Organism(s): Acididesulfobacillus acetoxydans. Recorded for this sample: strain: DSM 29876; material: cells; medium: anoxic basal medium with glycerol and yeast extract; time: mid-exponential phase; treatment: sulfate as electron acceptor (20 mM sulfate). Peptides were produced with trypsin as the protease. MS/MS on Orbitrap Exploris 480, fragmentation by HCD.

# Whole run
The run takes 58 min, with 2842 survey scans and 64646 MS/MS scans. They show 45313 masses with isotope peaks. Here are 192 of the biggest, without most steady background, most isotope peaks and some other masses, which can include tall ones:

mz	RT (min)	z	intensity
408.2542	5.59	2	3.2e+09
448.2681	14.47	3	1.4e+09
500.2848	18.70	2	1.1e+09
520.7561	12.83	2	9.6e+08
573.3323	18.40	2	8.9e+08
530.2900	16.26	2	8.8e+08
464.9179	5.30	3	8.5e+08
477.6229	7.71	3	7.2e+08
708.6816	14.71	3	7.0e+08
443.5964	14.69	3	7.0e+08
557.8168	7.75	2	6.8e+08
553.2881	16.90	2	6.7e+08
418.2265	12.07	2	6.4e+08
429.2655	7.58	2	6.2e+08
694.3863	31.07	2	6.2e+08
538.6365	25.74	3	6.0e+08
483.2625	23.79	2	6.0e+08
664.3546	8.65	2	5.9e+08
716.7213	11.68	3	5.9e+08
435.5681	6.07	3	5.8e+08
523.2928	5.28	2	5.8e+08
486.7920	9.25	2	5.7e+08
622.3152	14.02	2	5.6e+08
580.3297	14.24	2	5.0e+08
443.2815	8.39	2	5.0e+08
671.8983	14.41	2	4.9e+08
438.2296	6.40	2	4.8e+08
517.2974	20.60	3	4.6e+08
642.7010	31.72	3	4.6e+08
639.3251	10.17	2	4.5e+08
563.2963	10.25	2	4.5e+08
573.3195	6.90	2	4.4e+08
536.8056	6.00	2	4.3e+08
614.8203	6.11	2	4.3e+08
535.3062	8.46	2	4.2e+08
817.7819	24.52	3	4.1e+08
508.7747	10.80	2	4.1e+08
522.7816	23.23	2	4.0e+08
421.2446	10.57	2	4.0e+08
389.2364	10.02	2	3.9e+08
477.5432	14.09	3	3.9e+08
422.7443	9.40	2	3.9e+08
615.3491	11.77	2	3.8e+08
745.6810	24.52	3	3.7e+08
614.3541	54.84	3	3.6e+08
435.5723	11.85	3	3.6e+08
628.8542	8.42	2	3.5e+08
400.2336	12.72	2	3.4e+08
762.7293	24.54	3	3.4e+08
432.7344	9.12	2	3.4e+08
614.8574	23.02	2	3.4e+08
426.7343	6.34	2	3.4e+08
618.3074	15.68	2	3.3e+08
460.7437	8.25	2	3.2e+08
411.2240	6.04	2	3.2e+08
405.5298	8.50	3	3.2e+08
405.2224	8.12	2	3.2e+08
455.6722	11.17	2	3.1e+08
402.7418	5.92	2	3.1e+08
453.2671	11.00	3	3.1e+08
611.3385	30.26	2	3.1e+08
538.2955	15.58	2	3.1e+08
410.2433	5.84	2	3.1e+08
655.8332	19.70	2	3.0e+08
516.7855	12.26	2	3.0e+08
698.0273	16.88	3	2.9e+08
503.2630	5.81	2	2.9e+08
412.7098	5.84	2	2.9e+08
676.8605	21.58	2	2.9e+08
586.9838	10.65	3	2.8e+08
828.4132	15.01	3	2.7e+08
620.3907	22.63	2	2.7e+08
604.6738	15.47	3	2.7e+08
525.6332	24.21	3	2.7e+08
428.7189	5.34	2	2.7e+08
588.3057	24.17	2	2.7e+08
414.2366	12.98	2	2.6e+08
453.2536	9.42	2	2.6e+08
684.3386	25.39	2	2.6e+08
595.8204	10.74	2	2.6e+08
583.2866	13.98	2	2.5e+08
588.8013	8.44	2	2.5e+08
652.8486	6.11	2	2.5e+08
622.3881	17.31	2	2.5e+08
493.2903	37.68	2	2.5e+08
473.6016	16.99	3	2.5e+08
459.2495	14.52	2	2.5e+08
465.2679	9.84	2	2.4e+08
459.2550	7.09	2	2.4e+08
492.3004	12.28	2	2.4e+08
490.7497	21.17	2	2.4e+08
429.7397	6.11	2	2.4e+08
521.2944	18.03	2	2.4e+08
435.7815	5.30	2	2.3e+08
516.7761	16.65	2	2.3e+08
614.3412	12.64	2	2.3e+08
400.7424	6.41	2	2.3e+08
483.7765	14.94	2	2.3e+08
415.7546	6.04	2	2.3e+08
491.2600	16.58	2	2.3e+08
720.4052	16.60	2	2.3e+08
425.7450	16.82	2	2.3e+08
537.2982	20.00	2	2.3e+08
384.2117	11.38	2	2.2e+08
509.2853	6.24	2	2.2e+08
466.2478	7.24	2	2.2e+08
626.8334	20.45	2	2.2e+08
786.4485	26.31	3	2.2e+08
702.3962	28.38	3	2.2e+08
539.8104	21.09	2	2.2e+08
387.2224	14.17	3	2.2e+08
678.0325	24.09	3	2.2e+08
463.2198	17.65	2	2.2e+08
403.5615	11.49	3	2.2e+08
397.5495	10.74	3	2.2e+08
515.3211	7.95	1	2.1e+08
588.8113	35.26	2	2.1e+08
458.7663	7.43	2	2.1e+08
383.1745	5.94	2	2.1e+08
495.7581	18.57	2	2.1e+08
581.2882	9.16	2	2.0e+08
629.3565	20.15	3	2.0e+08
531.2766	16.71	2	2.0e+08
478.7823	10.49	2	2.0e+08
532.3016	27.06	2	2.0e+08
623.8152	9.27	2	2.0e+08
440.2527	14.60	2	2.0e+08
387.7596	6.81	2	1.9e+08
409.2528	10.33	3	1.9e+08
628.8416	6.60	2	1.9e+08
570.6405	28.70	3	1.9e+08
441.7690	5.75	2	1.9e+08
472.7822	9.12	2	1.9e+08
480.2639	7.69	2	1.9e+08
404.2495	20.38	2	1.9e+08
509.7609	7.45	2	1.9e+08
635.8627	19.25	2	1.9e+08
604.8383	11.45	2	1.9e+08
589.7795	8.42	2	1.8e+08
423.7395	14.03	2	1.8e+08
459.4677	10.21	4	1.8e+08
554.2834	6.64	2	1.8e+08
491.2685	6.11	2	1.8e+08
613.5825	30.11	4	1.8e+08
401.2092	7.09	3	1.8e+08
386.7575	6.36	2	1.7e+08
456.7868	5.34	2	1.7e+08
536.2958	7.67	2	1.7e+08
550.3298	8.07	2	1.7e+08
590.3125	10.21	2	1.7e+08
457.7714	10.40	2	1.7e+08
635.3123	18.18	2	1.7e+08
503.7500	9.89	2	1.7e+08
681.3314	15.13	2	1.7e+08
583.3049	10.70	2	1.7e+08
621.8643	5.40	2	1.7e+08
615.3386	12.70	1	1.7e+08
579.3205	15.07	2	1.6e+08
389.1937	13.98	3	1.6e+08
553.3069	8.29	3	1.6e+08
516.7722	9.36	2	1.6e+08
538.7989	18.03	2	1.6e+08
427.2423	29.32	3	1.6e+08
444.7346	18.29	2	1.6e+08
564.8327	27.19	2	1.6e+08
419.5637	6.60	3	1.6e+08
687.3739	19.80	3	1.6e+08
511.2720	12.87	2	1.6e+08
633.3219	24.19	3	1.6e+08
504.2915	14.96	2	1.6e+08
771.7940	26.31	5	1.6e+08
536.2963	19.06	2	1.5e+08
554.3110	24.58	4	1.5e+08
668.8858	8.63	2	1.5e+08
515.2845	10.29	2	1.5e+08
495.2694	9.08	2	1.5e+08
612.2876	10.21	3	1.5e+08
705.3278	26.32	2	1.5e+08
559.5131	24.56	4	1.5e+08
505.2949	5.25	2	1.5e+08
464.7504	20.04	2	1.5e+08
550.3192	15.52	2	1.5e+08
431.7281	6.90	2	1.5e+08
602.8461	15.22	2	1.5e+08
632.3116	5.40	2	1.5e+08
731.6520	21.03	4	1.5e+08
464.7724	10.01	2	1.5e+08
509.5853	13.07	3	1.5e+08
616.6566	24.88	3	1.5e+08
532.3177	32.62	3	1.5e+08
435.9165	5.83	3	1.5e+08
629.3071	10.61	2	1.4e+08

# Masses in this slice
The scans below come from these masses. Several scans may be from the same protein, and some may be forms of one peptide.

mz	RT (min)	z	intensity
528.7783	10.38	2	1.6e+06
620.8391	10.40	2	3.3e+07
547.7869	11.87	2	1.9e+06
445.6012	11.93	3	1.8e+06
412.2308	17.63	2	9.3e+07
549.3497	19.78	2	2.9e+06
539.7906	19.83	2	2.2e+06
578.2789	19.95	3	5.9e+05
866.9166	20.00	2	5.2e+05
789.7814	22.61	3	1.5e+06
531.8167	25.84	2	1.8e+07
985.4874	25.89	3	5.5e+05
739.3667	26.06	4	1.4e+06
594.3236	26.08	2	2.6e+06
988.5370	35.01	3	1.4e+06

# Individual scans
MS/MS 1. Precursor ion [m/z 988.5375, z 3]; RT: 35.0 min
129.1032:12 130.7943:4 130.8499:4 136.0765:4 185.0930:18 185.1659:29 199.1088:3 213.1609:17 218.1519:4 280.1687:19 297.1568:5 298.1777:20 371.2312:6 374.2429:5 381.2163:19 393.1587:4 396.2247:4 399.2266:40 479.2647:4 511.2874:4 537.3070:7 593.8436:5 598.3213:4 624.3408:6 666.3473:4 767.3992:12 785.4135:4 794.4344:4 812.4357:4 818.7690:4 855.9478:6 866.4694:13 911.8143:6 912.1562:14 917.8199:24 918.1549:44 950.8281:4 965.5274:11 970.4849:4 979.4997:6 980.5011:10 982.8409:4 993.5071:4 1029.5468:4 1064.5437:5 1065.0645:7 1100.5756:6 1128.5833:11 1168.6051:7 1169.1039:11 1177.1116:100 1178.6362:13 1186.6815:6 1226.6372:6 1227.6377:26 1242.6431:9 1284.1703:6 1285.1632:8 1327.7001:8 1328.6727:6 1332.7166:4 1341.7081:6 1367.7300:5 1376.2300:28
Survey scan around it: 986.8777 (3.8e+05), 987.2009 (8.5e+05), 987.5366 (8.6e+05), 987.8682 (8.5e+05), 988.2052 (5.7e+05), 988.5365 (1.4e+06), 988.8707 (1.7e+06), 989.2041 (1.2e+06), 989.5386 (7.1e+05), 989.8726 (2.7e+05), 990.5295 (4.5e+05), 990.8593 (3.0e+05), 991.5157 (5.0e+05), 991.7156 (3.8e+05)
Best match: IVPSLTPGAAVTTGKNDVNYVVTEYGVAK (0.99)
Protein: 4-hydroxybutyrate coenzyme A transferase (DEACI_1118, A0A8S0Y2A6)
Assigned peaks: 218.1519 [y2], 374.2429 [y4], 537.3070 [y5], 666.3473 [y6], 767.3992 [y7], 866.4694 [y8], 965.5274 [y9], 1128.5833 [y10], 1242.6431 [y11], 1341.7081 [y12], 979.4997 [y18²⁺], 1064.5437 [y20²⁺], 1177.1116 [y23²⁺], 1227.6377 [y24²⁺], 1284.1703 [y25²⁺], 1327.7001 [y26²⁺], 1376.2300 [y27²⁺], 917.8199 [y27³⁺], 213.1609 [b2], 129.1032 [y1-H2O], 970.4849 [y18-H2O²⁺], 1168.6051 [y23-NH3²⁺], 1367.7300 [y27-NH3²⁺], 185.1659 [a2], 982.8409 [precursor-NH3³⁺], 185.0930 [internal PS], 199.1088 [internal TP], 280.1687 [internal PSL-H2O], 297.1568 [internal PGAA], 298.1777 [internal PSL], 396.2247 [internal PGAAV], 399.2266 [internal PSLT], 136.0765 [imm Y], 918.1549 [y27³⁺+i], 1169.1039 [y23-NH3²⁺+i]

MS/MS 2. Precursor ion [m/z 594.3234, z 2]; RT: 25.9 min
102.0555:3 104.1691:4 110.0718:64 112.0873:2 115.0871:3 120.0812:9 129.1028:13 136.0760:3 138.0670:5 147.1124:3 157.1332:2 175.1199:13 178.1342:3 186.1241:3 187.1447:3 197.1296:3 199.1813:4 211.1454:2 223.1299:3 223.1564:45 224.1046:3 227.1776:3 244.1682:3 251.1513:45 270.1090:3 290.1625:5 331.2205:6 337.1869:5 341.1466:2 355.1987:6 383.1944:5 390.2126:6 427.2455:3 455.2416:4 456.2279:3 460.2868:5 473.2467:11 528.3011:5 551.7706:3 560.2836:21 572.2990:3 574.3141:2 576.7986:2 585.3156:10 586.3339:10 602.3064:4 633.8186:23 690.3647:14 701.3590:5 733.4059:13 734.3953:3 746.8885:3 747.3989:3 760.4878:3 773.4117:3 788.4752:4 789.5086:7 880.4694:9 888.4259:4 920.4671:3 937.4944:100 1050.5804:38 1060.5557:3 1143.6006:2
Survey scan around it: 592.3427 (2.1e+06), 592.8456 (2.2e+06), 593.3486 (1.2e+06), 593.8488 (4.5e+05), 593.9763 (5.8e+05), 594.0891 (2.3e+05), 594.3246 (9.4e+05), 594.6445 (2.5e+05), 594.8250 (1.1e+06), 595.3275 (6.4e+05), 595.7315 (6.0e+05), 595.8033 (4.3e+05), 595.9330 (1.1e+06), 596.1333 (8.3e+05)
Best match: HLGFFLGGPSR (0.99)
Protein: 4-hydroxybutyrate coenzyme A transferase (DEACI_1118, A0A8S0Y2A6)
Assigned peaks: 175.1199 [y1], 473.2467 [y5], 586.3339 [y6], 733.4059 [y7], 880.4694 [y8], 937.4944 [y9], 1050.5804 [y10], 251.1513 [b2], 455.2416 [b4], 602.3064 [b5], 456.2279 [y5-NH3], 920.4671 [y9-NH3], 290.1625 [b3-H2O], 223.1564 [a2], 427.2455 [a4], 574.3141 [a5], 585.3156 [precursor-H2O²⁺], 110.0718 [imm H], 112.0873 [imm R-NH3], 120.0812 [imm F]

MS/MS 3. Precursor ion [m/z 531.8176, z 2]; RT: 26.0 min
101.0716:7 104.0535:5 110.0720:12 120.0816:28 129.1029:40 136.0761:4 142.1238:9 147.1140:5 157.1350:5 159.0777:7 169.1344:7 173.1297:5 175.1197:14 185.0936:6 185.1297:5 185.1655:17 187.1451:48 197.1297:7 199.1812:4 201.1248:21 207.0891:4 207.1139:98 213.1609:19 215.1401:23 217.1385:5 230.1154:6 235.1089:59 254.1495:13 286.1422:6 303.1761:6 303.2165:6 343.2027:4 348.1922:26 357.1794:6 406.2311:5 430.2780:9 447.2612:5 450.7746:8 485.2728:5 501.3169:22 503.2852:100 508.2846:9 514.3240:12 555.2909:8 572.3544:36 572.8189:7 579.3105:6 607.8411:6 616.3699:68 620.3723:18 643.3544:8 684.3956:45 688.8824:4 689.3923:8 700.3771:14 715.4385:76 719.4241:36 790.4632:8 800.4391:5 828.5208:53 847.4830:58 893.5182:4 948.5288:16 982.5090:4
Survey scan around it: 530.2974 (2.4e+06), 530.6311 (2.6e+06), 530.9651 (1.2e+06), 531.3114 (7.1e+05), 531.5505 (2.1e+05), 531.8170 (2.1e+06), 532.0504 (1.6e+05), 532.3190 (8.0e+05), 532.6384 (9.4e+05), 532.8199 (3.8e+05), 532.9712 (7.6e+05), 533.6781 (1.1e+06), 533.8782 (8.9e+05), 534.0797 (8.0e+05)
Best match: SFIVLPSTAK (0.99)
Protein: 4-hydroxybutyrate coenzyme A transferase (DEACI_1118, A0A8S0Y2A6)
Assigned peaks: 147.1140 [y1], 406.2311 [y4], 503.2852 [y5], 616.3699 [y6], 715.4385 [y7], 828.5208 [y8], 235.1089 [b2], 348.1922 [b3], 447.2612 [b4], 129.1029 [y1-H2O], 201.1248 [y2-NH3], 485.2728 [y5-H2O], 207.1139 [a2], 185.0936 [internal PS], 185.1655 [internal IV-CO], 213.1609 [internal IV], 286.1422 [internal PST], 357.1794 [internal PSTA], 120.0816 [imm F]

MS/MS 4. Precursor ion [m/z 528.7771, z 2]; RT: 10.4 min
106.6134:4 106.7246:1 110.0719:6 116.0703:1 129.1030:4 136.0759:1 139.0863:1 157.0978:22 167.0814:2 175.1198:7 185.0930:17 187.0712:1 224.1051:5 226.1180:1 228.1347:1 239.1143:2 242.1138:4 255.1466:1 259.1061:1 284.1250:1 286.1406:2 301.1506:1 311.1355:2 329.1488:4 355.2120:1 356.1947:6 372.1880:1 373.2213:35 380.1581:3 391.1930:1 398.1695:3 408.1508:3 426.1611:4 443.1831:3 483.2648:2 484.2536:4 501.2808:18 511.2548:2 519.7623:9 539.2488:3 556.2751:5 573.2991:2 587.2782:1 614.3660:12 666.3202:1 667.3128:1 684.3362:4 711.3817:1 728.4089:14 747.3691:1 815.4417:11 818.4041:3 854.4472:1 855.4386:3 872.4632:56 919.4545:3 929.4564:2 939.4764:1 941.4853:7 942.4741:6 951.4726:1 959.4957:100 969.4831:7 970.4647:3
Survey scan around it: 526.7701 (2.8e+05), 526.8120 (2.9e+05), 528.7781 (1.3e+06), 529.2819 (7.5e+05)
Best match: PSGSNLQPTR (0.99)
Protein: Nitroreductase family (DEACI_0747, A0A8S0XV88)
Assigned peaks: 175.1198 [y1], 373.2213 [y3], 501.2808 [y4], 614.3660 [y5], 728.4089 [y6], 815.4417 [y7], 872.4632 [y8], 959.4957 [y9], 185.0930 [b2], 242.1138 [b3], 329.1488 [b4], 556.2751 [b6], 684.3362 [b7], 355.2120 [y3-H2O], 356.1947 [y3-NH3], 483.2648 [y4-H2O], 484.2536 [y4-NH3], 711.3817 [y6-NH3], 854.4472 [y8-H2O], 855.4386 [y8-NH3], 941.4853 [y9-H2O], 942.4741 [y9-NH3], 167.0814 [b2-H2O], 224.1051 [b3-H2O], 311.1355 [b4-H2O], 426.1611 [b5-NH3], 539.2488 [b6-NH3], 666.3202 [b7-H2O], 667.3128 [b7-NH3], 157.0978 [a2], 301.1506 [a4], 226.1180 [internal QP], 228.1347 [internal NL], 259.1061 [internal GSN], 372.1880 [internal GSNL]

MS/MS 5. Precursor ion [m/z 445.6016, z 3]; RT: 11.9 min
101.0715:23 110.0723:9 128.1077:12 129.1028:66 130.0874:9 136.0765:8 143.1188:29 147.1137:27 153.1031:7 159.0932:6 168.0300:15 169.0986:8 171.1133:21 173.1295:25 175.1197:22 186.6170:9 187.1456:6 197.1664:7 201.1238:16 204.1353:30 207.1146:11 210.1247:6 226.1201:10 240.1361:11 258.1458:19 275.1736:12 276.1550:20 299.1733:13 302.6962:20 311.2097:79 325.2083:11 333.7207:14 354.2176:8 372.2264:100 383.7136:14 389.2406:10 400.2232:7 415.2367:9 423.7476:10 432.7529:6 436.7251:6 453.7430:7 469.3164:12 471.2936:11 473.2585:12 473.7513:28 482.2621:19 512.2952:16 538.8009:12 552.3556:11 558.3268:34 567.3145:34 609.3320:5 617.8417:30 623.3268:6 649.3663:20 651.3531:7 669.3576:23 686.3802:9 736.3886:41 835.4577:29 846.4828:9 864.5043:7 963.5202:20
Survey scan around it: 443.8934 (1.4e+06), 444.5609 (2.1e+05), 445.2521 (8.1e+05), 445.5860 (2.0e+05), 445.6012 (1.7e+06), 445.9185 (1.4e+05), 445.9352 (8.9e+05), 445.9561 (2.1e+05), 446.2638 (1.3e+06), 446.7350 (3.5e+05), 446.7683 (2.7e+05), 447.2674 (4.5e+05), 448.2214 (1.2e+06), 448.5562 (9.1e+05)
Best match: unidentified

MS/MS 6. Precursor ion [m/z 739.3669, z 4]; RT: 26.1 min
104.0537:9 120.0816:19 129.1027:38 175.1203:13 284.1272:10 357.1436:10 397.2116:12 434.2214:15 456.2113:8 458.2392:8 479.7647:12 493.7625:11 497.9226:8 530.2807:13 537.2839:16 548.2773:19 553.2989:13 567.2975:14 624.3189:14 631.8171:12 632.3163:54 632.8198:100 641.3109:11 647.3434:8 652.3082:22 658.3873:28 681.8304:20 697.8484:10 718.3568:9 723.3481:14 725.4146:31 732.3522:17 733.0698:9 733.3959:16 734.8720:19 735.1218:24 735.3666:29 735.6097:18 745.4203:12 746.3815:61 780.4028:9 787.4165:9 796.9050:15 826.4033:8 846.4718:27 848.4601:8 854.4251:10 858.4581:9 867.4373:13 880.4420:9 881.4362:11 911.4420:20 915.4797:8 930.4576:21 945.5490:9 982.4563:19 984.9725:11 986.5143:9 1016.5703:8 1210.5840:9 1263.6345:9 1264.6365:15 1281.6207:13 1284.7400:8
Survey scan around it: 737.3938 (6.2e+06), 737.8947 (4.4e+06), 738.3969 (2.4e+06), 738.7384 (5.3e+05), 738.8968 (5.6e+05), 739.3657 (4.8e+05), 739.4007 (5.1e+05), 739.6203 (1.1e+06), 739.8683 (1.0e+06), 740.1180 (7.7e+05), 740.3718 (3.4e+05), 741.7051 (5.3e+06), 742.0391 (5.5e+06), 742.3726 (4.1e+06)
Best match: MRELKEAGAFNDTPLADLDSKDYAQR (0.99)
Protein: Nitroreductase family (DEACI_0747, A0A8S0XV88)
Assigned peaks: 175.1203 [y1], 537.2839 [y4], 652.3082 [y5], 780.4028 [y6], 867.4373 [y7], 434.2214 [y7²⁺], 982.4563 [y8], 548.2773 [y9²⁺], 1210.5840 [y10], 1281.6207 [y11], 641.3109 [y11²⁺], 697.8484 [y12²⁺], 746.3815 [y13²⁺], 497.9226 [y13³⁺], 796.9050 [y14²⁺], 854.4251 [y15²⁺], 911.4420 [y16²⁺], 984.9725 [y17²⁺], 723.3481 [y20³⁺], 530.2807 [b4], 787.4165 [b6], 858.4581 [b7], 915.4797 [b8], 458.2392 [b8²⁺], 986.5143 [b9], 493.7625 [b9²⁺], 567.2975 [b10²⁺], 624.3189 [b11²⁺], 681.8304 [b12²⁺], 732.3522 [b13²⁺], 930.4576 [b17²⁺], 632.3163 [y11-H2O²⁺], 734.8720 [precursor-H2O⁴⁺], 735.1218 [precursor-NH3⁴⁺], 397.2116 [internal PLAD], 104.0537 [imm M], 120.0816 [imm F], 735.3666 [precursor-NH3⁴⁺+i]

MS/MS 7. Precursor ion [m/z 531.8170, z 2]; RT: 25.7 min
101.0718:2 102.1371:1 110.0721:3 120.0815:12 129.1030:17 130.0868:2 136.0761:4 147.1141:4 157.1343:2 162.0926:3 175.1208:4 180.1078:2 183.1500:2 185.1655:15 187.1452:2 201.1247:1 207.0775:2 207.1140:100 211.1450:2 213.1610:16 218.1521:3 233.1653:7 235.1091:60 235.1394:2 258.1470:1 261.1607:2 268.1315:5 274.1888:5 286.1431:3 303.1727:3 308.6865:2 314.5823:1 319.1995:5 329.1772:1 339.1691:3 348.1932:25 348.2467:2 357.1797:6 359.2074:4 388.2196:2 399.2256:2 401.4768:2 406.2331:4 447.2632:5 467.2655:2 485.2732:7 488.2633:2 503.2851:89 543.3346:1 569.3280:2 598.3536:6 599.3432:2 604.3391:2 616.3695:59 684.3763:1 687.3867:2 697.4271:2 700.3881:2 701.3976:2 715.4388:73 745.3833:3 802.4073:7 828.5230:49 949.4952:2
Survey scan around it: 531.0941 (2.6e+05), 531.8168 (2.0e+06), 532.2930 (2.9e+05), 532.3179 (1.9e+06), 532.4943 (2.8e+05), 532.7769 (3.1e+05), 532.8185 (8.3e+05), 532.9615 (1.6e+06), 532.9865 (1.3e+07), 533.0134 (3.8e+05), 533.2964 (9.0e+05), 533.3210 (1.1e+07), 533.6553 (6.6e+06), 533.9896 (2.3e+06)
Same precursor as scan 3 and at about the same time. Shared peaks include that scan's b3, b4, y1, y4, y5, y6, y7 and y8.
Best match: SFIVLPSTAK (0.99)
Protein: 4-hydroxybutyrate coenzyme A transferase (DEACI_1118, A0A8S0Y2A6)
Assigned peaks: 147.1141 [y1], 218.1521 [y2], 319.1995 [y3], 406.2331 [y4], 503.2851 [y5], 616.3695 [y6], 308.6865 [y6²⁺], 715.4388 [y7], 828.5230 [y8], 235.1091 [b2], 348.1932 [b3], 447.2632 [b4], 129.1030 [y1-H2O], 130.0868 [y1-NH3], 201.1247 [y2-NH3], 388.2196 [y4-H2O], 485.2732 [y5-H2O], 598.3536 [y6-H2O], 599.3432 [y6-NH3], 697.4271 [y7-H2O], 207.1140 [a2], 183.1500 [internal LP-CO], 185.1655 [internal IV-CO], 211.1450 [internal LP], 213.1610 [internal IV], 233.1653 [internal FI-CO], 261.1607 [internal FI], 268.1315 [internal PST-H2O], 286.1431 [internal PST], 357.1797 [internal PSTA], 399.2256 [internal LPST], 120.0815 [imm F]

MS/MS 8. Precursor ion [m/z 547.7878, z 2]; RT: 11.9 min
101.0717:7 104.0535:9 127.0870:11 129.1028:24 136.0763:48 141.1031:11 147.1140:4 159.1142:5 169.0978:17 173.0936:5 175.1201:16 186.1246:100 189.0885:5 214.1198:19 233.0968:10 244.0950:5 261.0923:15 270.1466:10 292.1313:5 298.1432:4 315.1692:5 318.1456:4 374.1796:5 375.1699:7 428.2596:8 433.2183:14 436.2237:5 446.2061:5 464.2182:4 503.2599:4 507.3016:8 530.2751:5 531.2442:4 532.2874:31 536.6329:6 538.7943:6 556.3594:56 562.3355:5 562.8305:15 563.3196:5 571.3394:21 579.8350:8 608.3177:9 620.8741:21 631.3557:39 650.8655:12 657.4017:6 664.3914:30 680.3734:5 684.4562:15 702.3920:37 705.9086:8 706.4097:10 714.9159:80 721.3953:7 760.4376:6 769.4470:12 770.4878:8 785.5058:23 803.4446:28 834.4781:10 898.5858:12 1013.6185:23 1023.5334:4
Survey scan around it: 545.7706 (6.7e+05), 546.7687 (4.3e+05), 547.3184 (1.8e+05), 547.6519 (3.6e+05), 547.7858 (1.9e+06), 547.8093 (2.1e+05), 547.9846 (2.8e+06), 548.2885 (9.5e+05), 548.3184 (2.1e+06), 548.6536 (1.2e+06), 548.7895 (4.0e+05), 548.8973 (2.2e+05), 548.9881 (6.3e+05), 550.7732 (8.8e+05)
Best match: MELIDAM[Oxidation]KK (0.90)
Protein: Nitroreductase family (DEACI_0747, A0A8S0XV88)
Assigned peaks: 147.1140 [y1], 608.3177 [y5], 721.3953 [y6], 834.4781 [y7], 261.0923 [b2], 374.1796 [b3], 129.1028 [y1-H2O], 657.4017 [y6-CH4SO], 770.4878 [y7-CH4SO], 233.0968 [a2], 104.0535 [imm M]

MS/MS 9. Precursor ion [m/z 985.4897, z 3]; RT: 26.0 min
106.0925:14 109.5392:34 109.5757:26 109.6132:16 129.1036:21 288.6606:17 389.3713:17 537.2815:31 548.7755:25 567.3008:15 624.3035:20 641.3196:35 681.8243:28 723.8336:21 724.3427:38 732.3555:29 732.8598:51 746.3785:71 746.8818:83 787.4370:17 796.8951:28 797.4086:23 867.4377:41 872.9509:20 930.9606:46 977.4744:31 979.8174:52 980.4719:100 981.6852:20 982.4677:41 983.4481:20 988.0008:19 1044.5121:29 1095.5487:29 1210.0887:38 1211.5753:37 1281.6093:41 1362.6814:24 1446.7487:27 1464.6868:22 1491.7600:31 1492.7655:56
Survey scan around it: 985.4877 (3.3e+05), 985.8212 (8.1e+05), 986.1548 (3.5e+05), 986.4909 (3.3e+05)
Same neutral mass as scan 6, in a different charge state and at about the same time. Shared peaks include scan 6's b13²⁺, y4, y7, y8, y11, y11²⁺, y13²⁺ and y14²⁺.
Best match: MRELKEAGAFNDTPLADLDSKDYAQR (0.90)
Protein: Nitroreductase family (DEACI_0747, A0A8S0XV88)
Assigned peaks: 537.2815 [y4], 867.4377 [y7], 982.4677 [y8], 1095.5487 [y9], 1281.6093 [y11], 641.3196 [y11²⁺], 1491.7600 [y13], 746.3785 [y13²⁺], 796.8951 [y14²⁺], 567.3008 [b10²⁺], 624.3035 [b11²⁺], 1362.6814 [b12], 681.8243 [b12²⁺], 732.3555 [b13²⁺], 872.9509 [b16²⁺], 1044.5121 [b19²⁺], 723.8336 [b13-NH3²⁺], 979.8174 [precursor-NH3³⁺], 732.8598 [b13²⁺+i], 746.8818 [y13²⁺+i], 1492.7655 [y13+i]

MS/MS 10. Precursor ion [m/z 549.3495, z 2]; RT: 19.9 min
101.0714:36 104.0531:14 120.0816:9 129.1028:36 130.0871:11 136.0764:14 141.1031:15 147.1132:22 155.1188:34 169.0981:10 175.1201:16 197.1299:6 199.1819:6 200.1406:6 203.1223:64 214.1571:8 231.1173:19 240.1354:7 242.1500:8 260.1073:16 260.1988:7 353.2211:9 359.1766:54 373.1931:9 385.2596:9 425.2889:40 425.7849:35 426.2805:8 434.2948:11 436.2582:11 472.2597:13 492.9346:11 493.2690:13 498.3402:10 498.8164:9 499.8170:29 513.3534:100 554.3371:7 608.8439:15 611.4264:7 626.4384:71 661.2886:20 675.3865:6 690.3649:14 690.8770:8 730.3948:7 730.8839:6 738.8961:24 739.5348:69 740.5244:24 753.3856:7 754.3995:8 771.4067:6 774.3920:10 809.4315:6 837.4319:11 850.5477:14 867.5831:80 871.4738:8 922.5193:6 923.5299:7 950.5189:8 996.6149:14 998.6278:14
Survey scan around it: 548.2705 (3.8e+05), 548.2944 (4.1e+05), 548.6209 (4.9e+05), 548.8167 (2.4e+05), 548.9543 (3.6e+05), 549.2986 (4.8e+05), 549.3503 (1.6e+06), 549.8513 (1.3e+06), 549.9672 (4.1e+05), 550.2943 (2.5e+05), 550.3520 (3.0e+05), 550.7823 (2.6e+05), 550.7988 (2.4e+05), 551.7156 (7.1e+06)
Best match: VMQILPIRK (0.99)
Protein: 4-hydroxybutyrate coenzyme A transferase (DEACI_1118, A0A8S0Y2A6)
Assigned peaks: 147.1132 [y1], 513.3534 [y4], 626.4384 [y5], 867.5831 [y7], 434.2948 [y7²⁺], 998.6278 [y8], 499.8170 [y8²⁺], 231.1173 [b2], 359.1766 [b3], 472.2597 [b4], 129.1028 [y1-H2O], 130.0871 [y1-NH3], 850.5477 [y7-NH3], 425.7849 [y7-NH3²⁺], 203.1223 [a2], 214.1571 [internal QI-CO], 242.1500 [internal QI], 260.1073 [internal MQ], 373.1931 [internal MQI], 101.0714 [imm Q], 104.0531 [imm M]

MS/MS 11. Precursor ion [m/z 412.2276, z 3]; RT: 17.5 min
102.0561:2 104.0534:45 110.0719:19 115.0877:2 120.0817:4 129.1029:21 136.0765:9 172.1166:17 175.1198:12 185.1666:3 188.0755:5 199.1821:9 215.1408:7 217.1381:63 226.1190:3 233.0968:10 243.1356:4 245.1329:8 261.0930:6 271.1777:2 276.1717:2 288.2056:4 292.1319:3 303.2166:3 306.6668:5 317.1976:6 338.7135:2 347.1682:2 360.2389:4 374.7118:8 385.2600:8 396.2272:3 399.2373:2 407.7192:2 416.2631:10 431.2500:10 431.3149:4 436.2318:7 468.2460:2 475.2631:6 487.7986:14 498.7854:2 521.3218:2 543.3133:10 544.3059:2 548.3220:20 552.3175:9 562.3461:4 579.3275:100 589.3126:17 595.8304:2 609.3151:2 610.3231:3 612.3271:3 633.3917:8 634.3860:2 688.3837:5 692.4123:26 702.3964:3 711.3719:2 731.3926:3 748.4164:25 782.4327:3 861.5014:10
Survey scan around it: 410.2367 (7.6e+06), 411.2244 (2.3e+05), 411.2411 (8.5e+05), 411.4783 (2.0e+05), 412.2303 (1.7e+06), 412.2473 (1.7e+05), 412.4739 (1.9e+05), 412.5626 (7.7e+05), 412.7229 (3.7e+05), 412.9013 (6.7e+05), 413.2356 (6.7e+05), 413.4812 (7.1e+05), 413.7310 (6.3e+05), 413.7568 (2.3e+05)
Relative to scan 8, this peptide measures about 140.10 Da heavier. The peaks in common include scan 8's b2. Shifted by that mass: that scan's y5 to 748.4164 (y6 here), y6 to 861.5014 (y7 here).
Best match: MELIDAMKKR (0.99)
Protein: Nitroreductase family (DEACI_0747, A0A8S0XV88)
Assigned peaks: 175.1198 [y1], 303.2166 [y2], 431.3149 [y3], 562.3461 [y4], 633.3917 [y5], 317.1976 [y5²⁺], 748.4164 [y6], 374.7118 [y6²⁺], 861.5014 [y7], 431.2500 [y7²⁺], 487.7986 [y8²⁺], 552.3175 [y9²⁺], 261.0930 [b2], 731.3926 [y6-NH3], 543.3133 [y9-H2O²⁺], 233.0968 [a2], 102.0561 [imm E], 104.0534 [imm M]

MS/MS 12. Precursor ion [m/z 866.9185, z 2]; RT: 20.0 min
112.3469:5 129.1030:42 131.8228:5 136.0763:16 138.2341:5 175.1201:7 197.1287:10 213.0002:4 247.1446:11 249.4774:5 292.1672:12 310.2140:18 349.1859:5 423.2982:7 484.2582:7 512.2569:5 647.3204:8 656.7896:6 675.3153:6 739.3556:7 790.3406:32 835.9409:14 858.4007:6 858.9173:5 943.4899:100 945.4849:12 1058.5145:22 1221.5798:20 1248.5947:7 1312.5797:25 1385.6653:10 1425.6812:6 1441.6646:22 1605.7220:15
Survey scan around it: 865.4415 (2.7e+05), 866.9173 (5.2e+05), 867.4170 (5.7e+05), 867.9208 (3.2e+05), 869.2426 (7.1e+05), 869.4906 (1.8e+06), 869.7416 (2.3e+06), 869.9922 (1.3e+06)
Best match: KYGYYDPETVENVR (0.90)
Protein: 4-hydroxybutyrate coenzyme A transferase (DEACI_1118, A0A8S0Y2A6)
Assigned peaks: 175.1201 [y1], 943.4899 [y8], 1058.5145 [y9], 1221.5798 [y10], 1441.6646 [y12], 292.1672 [b2], 349.1859 [b3], 512.2569 [b4], 675.3153 [b5], 790.3406 [b6], 484.2582 [a4], 647.3204 [a5], 858.4007 [precursor-NH3²⁺], 136.0763 [imm Y]

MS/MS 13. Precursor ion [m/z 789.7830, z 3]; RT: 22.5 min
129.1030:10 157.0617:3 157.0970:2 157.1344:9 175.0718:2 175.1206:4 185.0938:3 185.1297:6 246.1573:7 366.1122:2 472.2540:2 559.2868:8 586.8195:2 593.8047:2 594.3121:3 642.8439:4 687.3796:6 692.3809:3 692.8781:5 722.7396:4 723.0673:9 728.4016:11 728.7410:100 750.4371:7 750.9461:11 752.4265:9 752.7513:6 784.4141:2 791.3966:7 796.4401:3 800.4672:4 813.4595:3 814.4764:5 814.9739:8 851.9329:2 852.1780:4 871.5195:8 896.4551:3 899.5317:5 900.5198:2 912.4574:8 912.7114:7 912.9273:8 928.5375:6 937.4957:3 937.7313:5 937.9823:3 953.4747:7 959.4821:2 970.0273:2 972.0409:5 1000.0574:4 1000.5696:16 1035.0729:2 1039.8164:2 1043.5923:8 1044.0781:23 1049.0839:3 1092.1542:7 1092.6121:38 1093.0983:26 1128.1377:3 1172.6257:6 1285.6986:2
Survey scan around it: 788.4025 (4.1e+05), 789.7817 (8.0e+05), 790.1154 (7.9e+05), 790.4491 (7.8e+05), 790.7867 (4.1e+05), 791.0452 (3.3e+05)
Best match: LAPSGSNLQPTRFVVIKSPEAR (0.99)
Protein: Nitroreductase family (DEACI_0747, A0A8S0XV88)
Assigned peaks: 175.1206 [y1], 246.1573 [y2], 472.2540 [y4], 559.2868 [y5], 687.3796 [y6], 800.4672 [y7], 899.5317 [y8], 750.4371 [y13²⁺], 814.4764 [y14²⁺], 1000.0574 [y18²⁺], 1043.5923 [y19²⁺], 728.4016 [y20³⁺], 185.1297 [b2], 1035.0729 [y19-NH3²⁺], 157.1344 [a2], 814.9739 [y14²⁺+i]

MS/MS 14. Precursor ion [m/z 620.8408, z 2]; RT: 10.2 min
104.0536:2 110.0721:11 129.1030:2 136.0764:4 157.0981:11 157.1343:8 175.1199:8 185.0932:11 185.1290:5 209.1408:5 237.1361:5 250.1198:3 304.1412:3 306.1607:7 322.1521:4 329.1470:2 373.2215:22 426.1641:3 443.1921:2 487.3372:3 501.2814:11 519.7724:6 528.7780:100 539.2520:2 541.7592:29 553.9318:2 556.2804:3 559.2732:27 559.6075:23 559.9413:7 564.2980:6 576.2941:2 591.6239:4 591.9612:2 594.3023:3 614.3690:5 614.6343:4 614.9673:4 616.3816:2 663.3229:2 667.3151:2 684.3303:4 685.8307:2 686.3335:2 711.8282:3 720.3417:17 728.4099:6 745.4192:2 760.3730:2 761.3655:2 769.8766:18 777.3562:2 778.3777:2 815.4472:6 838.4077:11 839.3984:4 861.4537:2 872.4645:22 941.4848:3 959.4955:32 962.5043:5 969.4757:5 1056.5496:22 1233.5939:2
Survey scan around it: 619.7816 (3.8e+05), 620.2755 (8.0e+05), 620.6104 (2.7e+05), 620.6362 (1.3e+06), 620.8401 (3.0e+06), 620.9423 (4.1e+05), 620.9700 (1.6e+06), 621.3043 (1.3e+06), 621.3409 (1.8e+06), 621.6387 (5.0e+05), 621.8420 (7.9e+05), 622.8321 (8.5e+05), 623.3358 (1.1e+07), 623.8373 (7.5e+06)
Relative to scan 4, the neutral mass is about 184.13 Da heavier. The two peak together, so the shorter may have broken off the longer in the ion source. The peaks in common include that scan's y1, y3, y4, y5, y6, y7, y8 and y9.
Best match: LAPSGSNLQPTR (0.99)
Protein: Nitroreductase family (DEACI_0747, A0A8S0XV88)
Assigned peaks: 175.1199 [y1], 373.2215 [y3], 501.2814 [y4], 614.3690 [y5], 728.4099 [y6], 815.4472 [y7], 872.4645 [y8], 959.4955 [y9], 1056.5496 [y10], 528.7780 [y10²⁺], 564.2980 [y11²⁺], 185.1290 [b2], 941.4848 [y9-H2O], 519.7724 [y10-H2O²⁺], 157.1343 [a2], 157.0981 [internal PS-CO], 185.0932 [internal PS], 329.1470 [internal PSGS], 443.1921 [internal PSGSN], 556.2804 [internal PSGSNL]

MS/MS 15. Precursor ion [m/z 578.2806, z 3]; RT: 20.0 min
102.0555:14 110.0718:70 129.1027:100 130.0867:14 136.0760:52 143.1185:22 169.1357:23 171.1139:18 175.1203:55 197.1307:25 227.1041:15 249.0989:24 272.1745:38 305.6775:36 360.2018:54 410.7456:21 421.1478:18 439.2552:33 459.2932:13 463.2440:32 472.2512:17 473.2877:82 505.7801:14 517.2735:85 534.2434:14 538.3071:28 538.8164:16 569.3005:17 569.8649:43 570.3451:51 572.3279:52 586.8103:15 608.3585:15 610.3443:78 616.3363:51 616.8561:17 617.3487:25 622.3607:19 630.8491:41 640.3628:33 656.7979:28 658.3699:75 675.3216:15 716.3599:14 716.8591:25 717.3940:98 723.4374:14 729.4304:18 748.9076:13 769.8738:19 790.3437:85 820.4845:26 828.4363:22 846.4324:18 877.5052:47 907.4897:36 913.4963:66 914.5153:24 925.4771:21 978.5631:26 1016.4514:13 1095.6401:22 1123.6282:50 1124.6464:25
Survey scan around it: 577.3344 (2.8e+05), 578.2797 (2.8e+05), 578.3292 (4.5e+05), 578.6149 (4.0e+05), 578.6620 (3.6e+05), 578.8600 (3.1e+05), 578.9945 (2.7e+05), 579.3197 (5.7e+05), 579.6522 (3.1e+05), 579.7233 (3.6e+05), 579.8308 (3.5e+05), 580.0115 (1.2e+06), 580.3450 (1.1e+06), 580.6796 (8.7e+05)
The same neutral mass as scan 12, at another charge and at about the same time. Recurring here: scan 12's b5, b6 and y1.
Best match: KYGYYDPETVENVR (0.99)
Protein: 4-hydroxybutyrate coenzyme A transferase (DEACI_1118, A0A8S0Y2A6)
Assigned peaks: 175.1203 [y1], 517.2735 [y4], 616.3363 [y5], 717.3940 [y6], 846.4324 [y7], 472.2512 [y8²⁺], 675.3216 [b5], 790.3437 [b6], 1016.4514 [b8], 828.4363 [y7-H2O], 925.4771 [y8-H2O], 463.2440 [y8-H2O²⁺], 102.0555 [imm E], 136.0760 [imm Y]
Another precursor seems to contribute: VRFAPSPTGPLHIGGAR (3+), giving 360.2018 [y4], 473.2877 [y5], 610.3443 [y6], 658.3699 [b6], 820.4845 [y8], 877.5052 [y9], 913.4963 [b9], 1123.6282 [b11]

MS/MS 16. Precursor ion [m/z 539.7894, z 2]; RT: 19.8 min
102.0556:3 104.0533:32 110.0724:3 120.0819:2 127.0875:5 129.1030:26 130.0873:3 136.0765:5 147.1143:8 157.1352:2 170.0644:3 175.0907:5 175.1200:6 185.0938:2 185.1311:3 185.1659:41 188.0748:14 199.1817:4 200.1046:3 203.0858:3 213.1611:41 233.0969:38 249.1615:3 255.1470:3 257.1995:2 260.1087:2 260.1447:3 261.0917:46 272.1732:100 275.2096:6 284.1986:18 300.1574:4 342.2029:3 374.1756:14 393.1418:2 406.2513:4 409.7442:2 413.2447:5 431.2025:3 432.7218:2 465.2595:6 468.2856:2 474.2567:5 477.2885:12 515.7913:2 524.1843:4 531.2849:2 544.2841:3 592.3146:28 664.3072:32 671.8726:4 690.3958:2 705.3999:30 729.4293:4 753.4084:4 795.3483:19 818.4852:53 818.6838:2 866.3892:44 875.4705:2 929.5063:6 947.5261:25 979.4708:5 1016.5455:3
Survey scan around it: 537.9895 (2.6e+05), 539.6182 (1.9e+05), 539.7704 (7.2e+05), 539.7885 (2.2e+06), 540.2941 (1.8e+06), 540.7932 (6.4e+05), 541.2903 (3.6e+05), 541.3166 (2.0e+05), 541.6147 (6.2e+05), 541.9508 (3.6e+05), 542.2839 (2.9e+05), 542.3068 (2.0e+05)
Relative to scan 8, this peptide measures about 16.00 Da lighter. Shared peaks include that scan's b2, b3 and y1. Moved by the same mass: that scan's y5 to 592.3146, y6 to 705.3999, y7 to 818.4852.
Best match: MELIDAMKK (0.99)
Protein: Nitroreductase family (DEACI_0747, A0A8S0XV88)
Assigned peaks: 147.1143 [y1], 275.2096 [y2], 406.2513 [y3], 477.2885 [y4], 592.3146 [y5], 705.3999 [y6], 818.4852 [y7], 409.7442 [y7²⁺], 947.5261 [y8], 261.0917 [b2], 374.1756 [b3], 129.1030 [y1-H2O], 130.0873 [y1-NH3], 257.1995 [y2-H2O], 929.5063 [y8-H2O], 465.2595 [y8-H2O²⁺], 233.0969 [a2], 175.0907 [internal AM-CO], 203.0858 [internal AM], 260.1447 [internal MK], 300.1574 [internal IDA], 342.2029 [internal LID], 413.2447 [internal LIDA], 102.0556 [imm E], 104.0533 [imm M]
Another precursor seems to contribute: VLAMGGYDPR (2+), giving 175.1200 [y1], 213.1611 [b2], 272.1732 [y2], 284.1986 [b3], 664.3072 [y6], 795.3483 [y7], 866.3892 [y8], 979.4708 [y9]

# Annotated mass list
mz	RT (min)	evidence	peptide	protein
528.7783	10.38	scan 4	PSGSNLQPTR	Nitroreductase family (A0A8S0XV88)
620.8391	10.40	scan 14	LAPSGSNLQPTR	Nitroreductase family (A0A8S0XV88)
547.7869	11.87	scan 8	MELIDAM[Oxidation]KK	Nitroreductase family (A0A8S0XV88)
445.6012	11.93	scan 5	unknown	-
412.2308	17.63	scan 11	MELIDAMKKR	Nitroreductase family (A0A8S0XV88)
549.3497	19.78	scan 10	VMQILPIRK	4-hydroxybutyrate coenzyme A transferase (A0A8S0Y2A6)
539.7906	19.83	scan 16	MELIDAMKK	Nitroreductase family (A0A8S0XV88)
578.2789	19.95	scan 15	KYGYYDPETVENVR	4-hydroxybutyrate coenzyme A transferase (A0A8S0Y2A6)
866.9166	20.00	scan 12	KYGYYDPETVENVR	4-hydroxybutyrate coenzyme A transferase (A0A8S0Y2A6)
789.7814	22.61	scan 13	LAPSGSNLQPTRFVVIKSPEAR	Nitroreductase family (A0A8S0XV88)
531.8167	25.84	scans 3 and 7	SFIVLPSTAK	4-hydroxybutyrate coenzyme A transferase (A0A8S0Y2A6)
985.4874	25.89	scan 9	MRELKEAGAFNDTPLADLDSKDYAQR	Nitroreductase family (A0A8S0XV88)
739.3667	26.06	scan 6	MRELKEAGAFNDTPLADLDSKDYAQR	Nitroreductase family (A0A8S0XV88)
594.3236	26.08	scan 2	HLGFFLGGPSR	4-hydroxybutyrate coenzyme A transferase (A0A8S0Y2A6)
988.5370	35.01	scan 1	IVPSLTPGAAVTTGKNDVNYVVTEYGVAK	4-hydroxybutyrate coenzyme A transferase (A0A8S0Y2A6)

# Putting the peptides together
- Scans 1, 2, 3, 7, 10, 12 and 15: 5 peptides of 4-hydroxybutyrate coenzyme A transferase (DEACI_1118, A0A8S0Y2A6). These scans cover residues 56-88, 353-362 and 369-397 of its 432 residues.
- Scans 4, 6, 8, 9, 11, 13, 14 and 16: 6 peptides of Nitroreductase family (DEACI_0747, A0A8S0XV88). These scans cover residues 1-10, 35-56 and 91-116 of its 202 residues.